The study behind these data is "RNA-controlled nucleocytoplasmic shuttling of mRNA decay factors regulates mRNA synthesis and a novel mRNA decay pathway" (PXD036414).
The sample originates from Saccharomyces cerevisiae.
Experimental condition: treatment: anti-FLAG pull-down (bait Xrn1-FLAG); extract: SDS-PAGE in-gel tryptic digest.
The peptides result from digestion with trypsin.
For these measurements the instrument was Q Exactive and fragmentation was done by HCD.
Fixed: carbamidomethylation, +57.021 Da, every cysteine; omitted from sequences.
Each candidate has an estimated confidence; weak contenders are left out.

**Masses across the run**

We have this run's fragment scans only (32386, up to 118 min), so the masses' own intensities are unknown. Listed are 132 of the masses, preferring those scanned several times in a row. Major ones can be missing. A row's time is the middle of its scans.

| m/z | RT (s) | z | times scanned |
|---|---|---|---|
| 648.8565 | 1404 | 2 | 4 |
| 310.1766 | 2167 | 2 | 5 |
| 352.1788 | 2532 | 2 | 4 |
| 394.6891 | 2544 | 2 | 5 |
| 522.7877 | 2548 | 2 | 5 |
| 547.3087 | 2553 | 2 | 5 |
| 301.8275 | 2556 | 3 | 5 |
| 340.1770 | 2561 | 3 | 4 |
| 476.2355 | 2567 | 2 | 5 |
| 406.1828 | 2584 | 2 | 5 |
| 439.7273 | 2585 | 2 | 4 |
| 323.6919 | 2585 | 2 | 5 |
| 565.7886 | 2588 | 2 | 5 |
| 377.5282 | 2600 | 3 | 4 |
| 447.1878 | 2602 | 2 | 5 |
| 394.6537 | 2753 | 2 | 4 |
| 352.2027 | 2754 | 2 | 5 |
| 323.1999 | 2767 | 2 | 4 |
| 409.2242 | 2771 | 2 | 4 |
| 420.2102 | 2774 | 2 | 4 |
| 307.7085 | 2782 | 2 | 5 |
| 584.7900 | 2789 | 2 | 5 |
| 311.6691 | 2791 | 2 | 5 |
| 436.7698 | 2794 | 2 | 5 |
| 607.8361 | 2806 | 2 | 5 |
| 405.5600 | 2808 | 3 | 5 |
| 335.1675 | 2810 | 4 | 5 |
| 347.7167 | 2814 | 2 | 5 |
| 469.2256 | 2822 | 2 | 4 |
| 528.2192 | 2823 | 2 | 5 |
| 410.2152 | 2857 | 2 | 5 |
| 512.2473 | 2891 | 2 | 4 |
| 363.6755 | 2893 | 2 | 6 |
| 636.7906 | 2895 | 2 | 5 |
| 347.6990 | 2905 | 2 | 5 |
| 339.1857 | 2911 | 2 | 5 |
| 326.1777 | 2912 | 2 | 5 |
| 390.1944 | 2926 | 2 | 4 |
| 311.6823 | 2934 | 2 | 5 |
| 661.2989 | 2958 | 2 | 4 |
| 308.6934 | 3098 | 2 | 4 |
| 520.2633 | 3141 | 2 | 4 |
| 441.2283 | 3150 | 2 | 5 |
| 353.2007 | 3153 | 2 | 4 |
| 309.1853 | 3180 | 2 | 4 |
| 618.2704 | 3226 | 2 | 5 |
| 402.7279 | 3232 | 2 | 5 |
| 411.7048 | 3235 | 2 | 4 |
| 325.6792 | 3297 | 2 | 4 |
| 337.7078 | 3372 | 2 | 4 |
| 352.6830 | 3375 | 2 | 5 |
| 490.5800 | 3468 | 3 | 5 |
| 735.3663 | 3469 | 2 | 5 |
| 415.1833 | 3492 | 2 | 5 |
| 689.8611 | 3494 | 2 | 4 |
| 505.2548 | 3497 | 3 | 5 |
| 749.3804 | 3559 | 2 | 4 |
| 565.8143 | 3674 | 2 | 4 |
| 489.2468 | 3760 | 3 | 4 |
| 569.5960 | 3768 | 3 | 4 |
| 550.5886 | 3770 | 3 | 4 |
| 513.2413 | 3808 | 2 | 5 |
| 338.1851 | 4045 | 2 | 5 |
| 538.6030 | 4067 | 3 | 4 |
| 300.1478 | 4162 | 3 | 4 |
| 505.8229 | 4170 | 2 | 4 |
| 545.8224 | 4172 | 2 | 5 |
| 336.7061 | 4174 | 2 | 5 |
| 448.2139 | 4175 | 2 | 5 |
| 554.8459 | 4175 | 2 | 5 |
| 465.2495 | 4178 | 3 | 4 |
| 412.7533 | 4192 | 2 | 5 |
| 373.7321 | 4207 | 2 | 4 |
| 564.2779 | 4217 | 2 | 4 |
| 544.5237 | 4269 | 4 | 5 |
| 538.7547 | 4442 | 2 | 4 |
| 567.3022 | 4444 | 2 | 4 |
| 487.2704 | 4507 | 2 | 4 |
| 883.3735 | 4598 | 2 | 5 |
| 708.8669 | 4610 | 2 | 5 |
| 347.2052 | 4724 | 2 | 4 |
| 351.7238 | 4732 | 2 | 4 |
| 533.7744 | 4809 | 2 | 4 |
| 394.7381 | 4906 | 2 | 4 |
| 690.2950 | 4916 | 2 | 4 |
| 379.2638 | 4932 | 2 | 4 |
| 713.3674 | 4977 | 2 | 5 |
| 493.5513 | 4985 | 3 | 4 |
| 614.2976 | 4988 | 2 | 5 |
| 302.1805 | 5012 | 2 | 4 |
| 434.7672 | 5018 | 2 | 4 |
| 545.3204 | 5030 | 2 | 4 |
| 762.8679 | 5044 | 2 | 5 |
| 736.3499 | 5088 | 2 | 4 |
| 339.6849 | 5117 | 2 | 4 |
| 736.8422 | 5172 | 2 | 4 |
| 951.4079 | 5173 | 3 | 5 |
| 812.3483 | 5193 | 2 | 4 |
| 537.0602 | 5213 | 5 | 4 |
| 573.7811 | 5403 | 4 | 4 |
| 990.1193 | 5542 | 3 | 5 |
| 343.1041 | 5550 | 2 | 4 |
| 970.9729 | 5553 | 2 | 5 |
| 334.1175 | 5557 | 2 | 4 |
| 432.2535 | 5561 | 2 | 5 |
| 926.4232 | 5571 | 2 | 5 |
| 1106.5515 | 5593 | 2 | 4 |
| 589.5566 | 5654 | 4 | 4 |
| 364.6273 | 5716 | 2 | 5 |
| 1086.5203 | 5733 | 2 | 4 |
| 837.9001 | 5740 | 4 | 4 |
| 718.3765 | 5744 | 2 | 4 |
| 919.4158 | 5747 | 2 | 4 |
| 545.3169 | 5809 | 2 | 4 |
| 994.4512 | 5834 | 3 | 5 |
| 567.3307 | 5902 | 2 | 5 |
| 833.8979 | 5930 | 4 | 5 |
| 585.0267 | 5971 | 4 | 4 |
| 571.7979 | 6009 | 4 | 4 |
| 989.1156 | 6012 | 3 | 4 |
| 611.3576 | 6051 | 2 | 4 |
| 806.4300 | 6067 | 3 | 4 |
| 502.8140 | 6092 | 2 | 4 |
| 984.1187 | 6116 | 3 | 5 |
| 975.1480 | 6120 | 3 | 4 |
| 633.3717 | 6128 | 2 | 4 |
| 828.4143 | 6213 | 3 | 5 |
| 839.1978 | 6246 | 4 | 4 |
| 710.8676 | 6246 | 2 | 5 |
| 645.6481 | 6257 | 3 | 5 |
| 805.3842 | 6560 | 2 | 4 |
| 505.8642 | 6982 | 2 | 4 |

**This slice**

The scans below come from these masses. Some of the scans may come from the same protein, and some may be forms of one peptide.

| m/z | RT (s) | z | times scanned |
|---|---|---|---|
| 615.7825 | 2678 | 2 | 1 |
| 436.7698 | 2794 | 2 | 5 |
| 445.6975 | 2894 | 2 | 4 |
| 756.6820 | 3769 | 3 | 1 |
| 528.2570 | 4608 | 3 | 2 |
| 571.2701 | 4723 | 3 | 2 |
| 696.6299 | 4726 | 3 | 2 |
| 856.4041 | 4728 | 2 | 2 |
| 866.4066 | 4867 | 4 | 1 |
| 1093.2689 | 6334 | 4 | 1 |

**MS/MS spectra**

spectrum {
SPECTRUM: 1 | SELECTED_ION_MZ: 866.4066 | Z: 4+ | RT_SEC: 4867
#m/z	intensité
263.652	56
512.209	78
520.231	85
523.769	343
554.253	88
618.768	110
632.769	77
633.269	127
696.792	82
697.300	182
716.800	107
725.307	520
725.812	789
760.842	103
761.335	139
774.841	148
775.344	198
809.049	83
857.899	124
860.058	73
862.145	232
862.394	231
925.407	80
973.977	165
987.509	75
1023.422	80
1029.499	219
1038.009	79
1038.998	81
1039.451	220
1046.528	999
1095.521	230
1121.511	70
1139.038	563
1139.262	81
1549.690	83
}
Leading candidate: KFYGEDANNFSDQDETTHTFKEENVELVR [90%]
Protein: RNA polymerase-associated protein LEO1 (LEO1, P38439)
Interpreted peaks:
520.23 → b9++
862.15 → prec-NH3++++
862.39 → prec-NH3++++ isotope
925.41 → b8
973.98 → y16++
987.51 → y8
1029.50 → y17-NH3++
1038.01 → y17++
1039.45 → b9
1095.52 → y18++
1139.04 → y19++

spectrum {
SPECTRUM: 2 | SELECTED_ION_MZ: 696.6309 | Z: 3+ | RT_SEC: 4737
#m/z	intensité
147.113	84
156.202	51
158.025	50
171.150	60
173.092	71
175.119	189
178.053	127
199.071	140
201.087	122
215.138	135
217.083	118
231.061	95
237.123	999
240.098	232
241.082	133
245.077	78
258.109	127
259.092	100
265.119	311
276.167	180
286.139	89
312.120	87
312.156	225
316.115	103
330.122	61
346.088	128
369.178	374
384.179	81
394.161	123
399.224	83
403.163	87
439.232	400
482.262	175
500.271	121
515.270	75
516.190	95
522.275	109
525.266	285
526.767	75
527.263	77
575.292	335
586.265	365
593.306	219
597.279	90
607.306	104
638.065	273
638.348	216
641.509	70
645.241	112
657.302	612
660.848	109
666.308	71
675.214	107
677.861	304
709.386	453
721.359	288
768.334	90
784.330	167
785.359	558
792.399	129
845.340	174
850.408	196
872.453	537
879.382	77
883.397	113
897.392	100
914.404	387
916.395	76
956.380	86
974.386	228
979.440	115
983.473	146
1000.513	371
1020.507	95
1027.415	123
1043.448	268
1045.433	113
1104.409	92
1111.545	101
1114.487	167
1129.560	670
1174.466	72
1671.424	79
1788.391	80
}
Leading candidate: ESLGLDDDEAEEQAM(ox)YTR [99%]
Protein: RNA polymerase-associated protein LEO1 (LEO1, P38439)
Interpreted peaks:
175.12 → y1
199.07 → b2-H2O
217.08 → b2
276.17 → y2
286.14 → int. GLD
312.16 → b3-H2O
316.12 → int. DEA
346.09 → int. DDD
369.18 → b4-H2O
384.18 → y6-H2O++
399.22 → int. LGLD
439.23 → y3
482.26 → b5-H2O
500.27 → b5
586.27 → y4
593.31 → y5-CH4SO
657.30 → y5
721.36 → y6-CH4SO
768.33 → y6-NH3
785.36 → y6
850.41 → y7-CH4SO
914.40 → y7
956.38 → b9-H2O
974.39 → b9
1027.42 → b10-H2O
1043.45 → y8
1045.43 → b10
1114.49 → y9
1174.47 → b11

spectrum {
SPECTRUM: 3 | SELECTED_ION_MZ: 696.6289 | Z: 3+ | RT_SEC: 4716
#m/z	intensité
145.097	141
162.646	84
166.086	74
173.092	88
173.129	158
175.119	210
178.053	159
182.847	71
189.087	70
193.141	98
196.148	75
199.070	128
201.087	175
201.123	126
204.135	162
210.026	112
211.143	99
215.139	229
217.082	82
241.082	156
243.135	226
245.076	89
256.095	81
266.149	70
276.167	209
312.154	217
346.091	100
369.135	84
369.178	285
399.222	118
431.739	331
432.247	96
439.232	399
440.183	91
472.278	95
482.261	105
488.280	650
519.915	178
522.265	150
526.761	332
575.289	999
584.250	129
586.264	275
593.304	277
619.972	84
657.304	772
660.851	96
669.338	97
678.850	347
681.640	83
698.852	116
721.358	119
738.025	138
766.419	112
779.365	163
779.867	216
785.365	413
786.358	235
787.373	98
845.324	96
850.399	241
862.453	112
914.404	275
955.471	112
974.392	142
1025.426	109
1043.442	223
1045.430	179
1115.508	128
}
Same precursor as scan 2 and at about the same time. Recurring here: scan 2's y1, y2, y3, y4, y5, y6, y7 and y8.
Leading candidate: ESLGLDDDEAEEQAM(ox)YTR [99%]
Protein: RNA polymerase-associated protein LEO1 (LEO1, P38439)
Interpreted peaks:
175.12 → y1
189.09 → a2
199.07 → b2-H2O
217.08 → b2
276.17 → y2
312.15 → b3-H2O
346.09 → int. DDD
369.18 → b4-H2O
399.22 → int. LGLD
439.23 → y3
482.26 → b5-H2O
522.27 → y4-CH4SO
586.26 → y4
593.30 → y5-CH4SO
657.30 → y5
785.37 → y6
914.40 → y7
974.39 → b9
1025.43 → y8-H2O
1043.44 → y8
1045.43 → b10

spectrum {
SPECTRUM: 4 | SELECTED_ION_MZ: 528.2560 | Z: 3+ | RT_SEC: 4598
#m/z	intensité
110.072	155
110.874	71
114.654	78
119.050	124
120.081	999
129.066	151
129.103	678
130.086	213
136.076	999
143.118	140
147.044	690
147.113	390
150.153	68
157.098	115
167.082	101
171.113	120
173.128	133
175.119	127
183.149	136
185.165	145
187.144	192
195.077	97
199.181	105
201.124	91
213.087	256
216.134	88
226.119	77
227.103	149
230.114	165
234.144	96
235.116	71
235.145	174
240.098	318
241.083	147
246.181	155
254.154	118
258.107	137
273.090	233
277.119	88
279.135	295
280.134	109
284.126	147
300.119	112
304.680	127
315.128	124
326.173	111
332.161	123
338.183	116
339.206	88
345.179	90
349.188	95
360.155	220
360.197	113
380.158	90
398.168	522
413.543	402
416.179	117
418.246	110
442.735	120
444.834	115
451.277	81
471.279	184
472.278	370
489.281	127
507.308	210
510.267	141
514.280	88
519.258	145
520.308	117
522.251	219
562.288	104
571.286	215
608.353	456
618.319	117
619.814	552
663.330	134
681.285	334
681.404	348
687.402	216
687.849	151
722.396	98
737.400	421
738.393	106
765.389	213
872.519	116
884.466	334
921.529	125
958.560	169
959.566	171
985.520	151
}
Leading candidate: QESPDAAFETGFRK [99%]
Protein: RNA polymerase-associated protein LEO1 (LEO1, P38439)
Interpreted peaks:
120.08 → immonium F
129.10 → y1-H2O
130.09 → y1-NH3
147.11 → y1
230.11 → a2
240.10 → b2-H2O
241.08 → b2-NH3
254.15 → y4++
258.11 → b2
284.13 → int. PDA
300.12 → int. SPD
304.68 → y5++
360.20 → y6-H2O++
413.54 → y11+++
442.74 → y7++
507.31 → y4
522.25 → prec-H2O+++
562.29 → y10-H2O++
571.29 → y10++
608.35 → y5
619.81 → y11++
663.33 → y12++
681.29 → b7-H2O
737.40 → y6
884.47 → y7

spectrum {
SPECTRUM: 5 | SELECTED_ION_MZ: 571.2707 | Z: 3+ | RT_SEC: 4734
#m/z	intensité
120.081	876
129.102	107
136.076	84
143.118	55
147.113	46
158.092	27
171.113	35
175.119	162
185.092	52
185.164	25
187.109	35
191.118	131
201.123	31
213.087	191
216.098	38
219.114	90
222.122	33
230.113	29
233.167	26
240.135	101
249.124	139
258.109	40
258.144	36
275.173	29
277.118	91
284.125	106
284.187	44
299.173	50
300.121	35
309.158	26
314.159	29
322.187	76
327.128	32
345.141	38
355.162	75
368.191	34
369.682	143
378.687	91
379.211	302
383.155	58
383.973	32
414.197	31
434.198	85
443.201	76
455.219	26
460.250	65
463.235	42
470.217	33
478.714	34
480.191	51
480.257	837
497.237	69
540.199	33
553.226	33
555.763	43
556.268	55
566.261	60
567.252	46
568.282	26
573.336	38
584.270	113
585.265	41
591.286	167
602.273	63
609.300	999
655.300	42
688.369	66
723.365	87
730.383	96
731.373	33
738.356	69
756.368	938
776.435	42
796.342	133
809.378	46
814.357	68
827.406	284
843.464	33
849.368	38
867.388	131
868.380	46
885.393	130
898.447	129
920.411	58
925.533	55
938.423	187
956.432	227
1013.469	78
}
Leading candidate: EKQESPDAAFETGFR [99%]
Protein: RNA polymerase-associated protein LEO1 (LEO1, P38439)
Interpreted peaks:
120.08 → immonium F
158.09 → y1-NH3
175.12 → y1
185.09 → b3-NH3++
191.12 → int. AF-CO
213.09 → int. PD
219.11 → int. AF
230.11 → int. QE-CO
240.14 → b2-H2O
249.12 → b4-H2O++
258.11 → int. QE
258.14 → b2
277.12 → int. FE
284.13 → int. PDA
300.12 → int. SPD
322.19 → y2
327.13 → int. QES-H2O
345.14 → int. QES
355.16 → int. PDAA
368.19 → b3-H2O
369.68 → y6-H2O++
378.69 → y6++
379.21 → y3
434.20 → b8-H2O++
443.20 → b8++
463.24 → y4-NH3
478.71 → b9++
480.26 → y4
497.24 → b4-H2O
555.76 → y10++
556.27 → y10++ isotope
584.27 → b5-H2O
591.29 → y5-H2O
602.27 → b5
609.30 → y5
738.36 → y6-H2O
756.37 → y6
796.34 → b7-H2O
814.36 → b7
827.41 → y7
867.39 → b8-H2O
885.39 → b8
898.45 → y8
938.42 → b9-H2O
956.43 → b9
1013.47 → y9

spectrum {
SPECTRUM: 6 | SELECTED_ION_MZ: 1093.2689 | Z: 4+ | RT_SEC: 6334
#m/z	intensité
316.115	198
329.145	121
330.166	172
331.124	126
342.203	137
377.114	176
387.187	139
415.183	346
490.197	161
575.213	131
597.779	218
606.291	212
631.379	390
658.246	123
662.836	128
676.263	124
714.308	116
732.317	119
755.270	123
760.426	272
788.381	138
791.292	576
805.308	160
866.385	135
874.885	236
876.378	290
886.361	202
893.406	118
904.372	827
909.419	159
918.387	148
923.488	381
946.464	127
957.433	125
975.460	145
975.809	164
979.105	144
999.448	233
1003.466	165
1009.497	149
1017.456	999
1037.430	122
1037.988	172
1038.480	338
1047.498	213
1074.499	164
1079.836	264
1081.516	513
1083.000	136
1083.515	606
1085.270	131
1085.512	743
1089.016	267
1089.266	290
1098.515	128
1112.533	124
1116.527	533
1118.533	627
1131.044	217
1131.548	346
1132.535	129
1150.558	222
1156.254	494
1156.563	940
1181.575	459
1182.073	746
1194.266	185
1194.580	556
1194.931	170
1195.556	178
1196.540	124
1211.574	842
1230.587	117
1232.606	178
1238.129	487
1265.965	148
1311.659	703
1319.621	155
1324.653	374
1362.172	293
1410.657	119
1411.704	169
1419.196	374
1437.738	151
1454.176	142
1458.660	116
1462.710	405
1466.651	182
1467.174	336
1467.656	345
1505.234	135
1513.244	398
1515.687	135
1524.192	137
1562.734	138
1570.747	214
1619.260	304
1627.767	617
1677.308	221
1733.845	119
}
Leading candidate: VGEECTDILVNDTSNTFLTVSHDQQELIQCYEGGEIKK [99%]
Protein: RNA polymerase-associated protein LEO1 (LEO1, P38439)
Interpreted peaks:
316.12 → int. GEE
329.15 → int. VND
330.17 → int. TDI
331.12 → int. NDT
342.20 → int. DIL
377.11 → int. CTD
387.19 → a4
415.18 → b4
490.20 → int. CTDI
575.21 → b5
597.78 → y10-NH3++
606.29 → y10++
631.38 → y6
658.25 → b6-H2O
662.84 → y11++
676.26 → b6
760.43 → y7
791.29 → b7
876.38 → a8
886.36 → b8-H2O
904.37 → b8
923.49 → y8
946.46 → y24+++
999.45 → b9-H2O
1017.46 → b9
1037.99 → y17++
1047.50 → y27+++
1081.52 → y18++
1083.52 → y9
1085.51 → y28+++
1089.02 → prec-NH3++++
1089.27 → prec-NH3++++ isotope
1098.52 → b10-H2O
1116.53 → b10
1118.53 → y29+++
1131.04 → y19++
1131.55 → y19++ isotope
1181.58 → y20++
1182.07 → y20++ isotope
1211.57 → y10
1230.59 → b11
1238.13 → y21++
1265.97 → y33+++
1311.66 → y22++
1324.65 → y11
1362.17 → y23++
1419.20 → y24++
1437.74 → y12
1454.18 → y25-NH3++
1458.66 → b26-NH3++
1462.71 → y25++
1467.17 → b26++
1513.24 → y26++
1515.69 → b14-H2O
1570.75 → y27++
1619.26 → y28-NH3++
1627.77 → y28++
1677.31 → y29++
1733.85 → y30++

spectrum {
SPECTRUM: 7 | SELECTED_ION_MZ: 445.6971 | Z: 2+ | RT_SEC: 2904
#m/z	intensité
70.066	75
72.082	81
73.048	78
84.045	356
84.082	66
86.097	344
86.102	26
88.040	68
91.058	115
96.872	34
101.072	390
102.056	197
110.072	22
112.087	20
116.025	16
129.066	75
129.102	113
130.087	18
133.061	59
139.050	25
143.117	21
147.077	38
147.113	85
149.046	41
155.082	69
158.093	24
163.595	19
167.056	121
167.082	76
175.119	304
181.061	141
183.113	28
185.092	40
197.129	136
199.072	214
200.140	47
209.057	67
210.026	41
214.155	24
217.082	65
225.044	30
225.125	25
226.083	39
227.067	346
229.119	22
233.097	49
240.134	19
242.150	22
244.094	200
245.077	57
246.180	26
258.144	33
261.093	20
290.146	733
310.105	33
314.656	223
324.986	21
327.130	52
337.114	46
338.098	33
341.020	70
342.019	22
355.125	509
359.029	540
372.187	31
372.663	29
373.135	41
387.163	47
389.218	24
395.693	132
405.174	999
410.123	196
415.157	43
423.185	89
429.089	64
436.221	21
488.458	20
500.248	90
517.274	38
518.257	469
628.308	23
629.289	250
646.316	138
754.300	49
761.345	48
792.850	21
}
Leading candidate: EDQLDDR [99%]
Protein: RNA polymerase-associated protein LEO1 (LEO1, P38439)
Interpreted peaks:
84.05 → immonium E-H2O
86.10 → immonium L/I
88.04 → immonium D
101.07 → immonium Q
102.06 → a1
112.09 → immonium R-NH3
158.09 → y1-NH3
175.12 → y1
214.16 → int. QL-CO
217.08 → a2
227.07 → b2-H2O
229.12 → int. LD
242.15 → int. QL
244.09 → int. DQ
245.08 → b2
290.15 → y2
314.66 → y5-H2O++
355.13 → b3-H2O
372.66 → y6-NH3++
373.14 → b3
387.16 → y3-H2O
405.17 → y3
500.25 → y4-H2O
518.26 → y4
628.31 → y5-H2O
629.29 → y5-NH3
646.32 → y5
761.35 → y6

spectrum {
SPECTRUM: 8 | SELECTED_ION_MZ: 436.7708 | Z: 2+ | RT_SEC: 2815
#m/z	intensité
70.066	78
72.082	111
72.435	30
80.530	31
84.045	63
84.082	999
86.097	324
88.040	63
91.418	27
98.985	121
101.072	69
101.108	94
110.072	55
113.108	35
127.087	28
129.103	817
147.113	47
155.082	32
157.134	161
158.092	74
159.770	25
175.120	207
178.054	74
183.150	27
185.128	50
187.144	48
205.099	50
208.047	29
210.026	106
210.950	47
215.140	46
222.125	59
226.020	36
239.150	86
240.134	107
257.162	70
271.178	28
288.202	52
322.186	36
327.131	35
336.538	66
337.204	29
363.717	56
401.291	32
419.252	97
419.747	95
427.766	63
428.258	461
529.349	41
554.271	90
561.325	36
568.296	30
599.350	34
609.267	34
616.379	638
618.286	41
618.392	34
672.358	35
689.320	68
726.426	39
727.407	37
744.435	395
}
Leading candidate: KQSQILR [99%]
Protein: RNA polymerase-associated protein LEO1 (LEO1, P38439)
Interpreted peaks:
84.05 → immonium Q-NH3
84.08 → immonium K-NH3
86.10 → immonium L/I
101.07 → immonium Q
101.11 → a1
158.09 → y1-NH3
175.12 → y1
239.15 → b2-H2O
240.13 → b2-NH3
257.16 → b2
271.18 → y2-NH3
288.20 → y2
363.72 → y6-H2O++
401.29 → y3
427.77 → prec-H2O++
428.26 → prec-NH3++
529.35 → y4
599.35 → y5-NH3
616.38 → y5
726.43 → y6-H2O
727.41 → y6-NH3
744.44 → y6

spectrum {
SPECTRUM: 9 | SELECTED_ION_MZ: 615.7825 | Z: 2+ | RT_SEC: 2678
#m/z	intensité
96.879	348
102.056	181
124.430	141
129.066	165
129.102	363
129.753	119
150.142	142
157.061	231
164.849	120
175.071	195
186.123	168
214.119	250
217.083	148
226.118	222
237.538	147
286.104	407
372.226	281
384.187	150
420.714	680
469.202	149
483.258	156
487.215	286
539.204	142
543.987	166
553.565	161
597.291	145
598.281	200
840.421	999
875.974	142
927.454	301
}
Leading candidate: SSESPQDQPQK [90%]
Protein: RNA polymerase-associated protein LEO1 (LEO1, P38439)
Interpreted peaks:
102.06 → immonium E
129.10 → y1-H2O
157.06 → b2-H2O
175.07 → b2
217.08 → int. SE
226.12 → int. PQ
286.10 → b3-H2O
372.23 → y3
420.71 → y7++
469.20 → int. PQDQ
483.26 → y4-NH3
598.28 → y5-NH3
840.42 → y7
927.45 → y8

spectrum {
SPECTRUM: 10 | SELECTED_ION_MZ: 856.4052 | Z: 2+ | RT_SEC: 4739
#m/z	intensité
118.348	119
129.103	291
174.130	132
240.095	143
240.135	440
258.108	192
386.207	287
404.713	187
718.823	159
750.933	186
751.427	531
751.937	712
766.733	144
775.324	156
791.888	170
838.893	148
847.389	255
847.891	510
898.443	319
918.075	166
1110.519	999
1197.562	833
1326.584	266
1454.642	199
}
Leading candidate: EKQESPDAAFETGFR [90%]
Protein: RNA polymerase-associated protein LEO1 (LEO1, P38439)
Interpreted peaks:
240.14 → b2-H2O
258.11 → int. QE
386.21 → b3
718.82 → y13-H2O++
791.89 → y14++
847.39 → prec-H2O++
847.89 → prec-NH3++
898.44 → y8
1110.52 → y10
1197.56 → y11
1326.58 → y12
1454.64 → y13

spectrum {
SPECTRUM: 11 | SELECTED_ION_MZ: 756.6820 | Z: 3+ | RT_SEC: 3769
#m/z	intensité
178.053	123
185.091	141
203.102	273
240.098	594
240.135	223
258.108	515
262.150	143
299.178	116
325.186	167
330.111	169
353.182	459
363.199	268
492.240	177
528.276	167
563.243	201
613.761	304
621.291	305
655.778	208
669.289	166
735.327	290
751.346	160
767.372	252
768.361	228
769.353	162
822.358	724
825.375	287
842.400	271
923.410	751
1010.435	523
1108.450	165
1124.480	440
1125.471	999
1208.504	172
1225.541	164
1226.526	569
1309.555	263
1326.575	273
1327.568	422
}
Leading candidate: EQISNNVGVTTN(deam)STSNEETSR [70%]; alternatively EQISNNVGVTTNSTSNEETSR as its M+1 isotope [15%]; alternatively EQISN(deam)NVGVTTNSTSNEETSR [5%]; alternatively EQISNN(deam)VGVTTNSTSNEETSR [5%]
Protein: RNA polymerase-associated protein LEO1 (LEO1, P38439)
Interpreted peaks, assuming the first:
185.09 → int. TT-H2O
203.10 → int. TT
240.10 → b2-H2O
258.11 → b2
262.15 → y2
353.18 → b3-H2O
363.20 → y3
492.24 → y4
563.24 → y10++
613.76 → y11++
621.29 → y5
655.78 → y12-NH3++
669.29 → b6-NH3
735.33 → y6
767.37 → b7-H2O
768.36 → b7-NH3
822.36 → y7
825.38 → b8-NH3
842.40 → b8
923.41 → y8
1010.44 → y9
1108.45 → y10-NH3
1125.47 → y10
1208.50 → y11-H2O
1226.53 → y11
1309.56 → y12-H2O
1327.57 → y12

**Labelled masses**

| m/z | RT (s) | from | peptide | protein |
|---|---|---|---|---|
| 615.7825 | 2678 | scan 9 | SSESPQDQPQK | LEO1 |
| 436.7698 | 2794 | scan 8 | KQSQILR | LEO1 |
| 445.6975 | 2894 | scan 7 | EDQLDDR | LEO1 |
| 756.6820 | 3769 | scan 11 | EQISNNVGVTTN(deam)STSNEETSR (modification uncertain) | LEO1 |
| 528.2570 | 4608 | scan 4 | QESPDAAFETGFRK | LEO1 |
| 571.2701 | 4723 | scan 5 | EKQESPDAAFETGFR | LEO1 |
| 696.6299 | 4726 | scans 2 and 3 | ESLGLDDDEAEEQAM(ox)YTR | LEO1 |
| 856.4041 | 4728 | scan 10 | EKQESPDAAFETGFR | LEO1 |
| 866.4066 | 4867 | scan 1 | KFYGEDANNFSDQDETTHTFKEENVELVR | LEO1 |
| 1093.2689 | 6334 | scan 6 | VGEECTDILVNDTSNTFLTVSHDQQELIQCYEGGEIKK | LEO1 |

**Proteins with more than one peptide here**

- Scans 1, 2, 3, 4, 5, 6, 7, 8, 9, 10 and 11: 9 peptides of RNA polymerase-associated protein LEO1 (LEO1, P38439). These scans cover residues 2-33, 104-150, 204-210, 249-286, 337-343 and 354-369 of its 464 residues.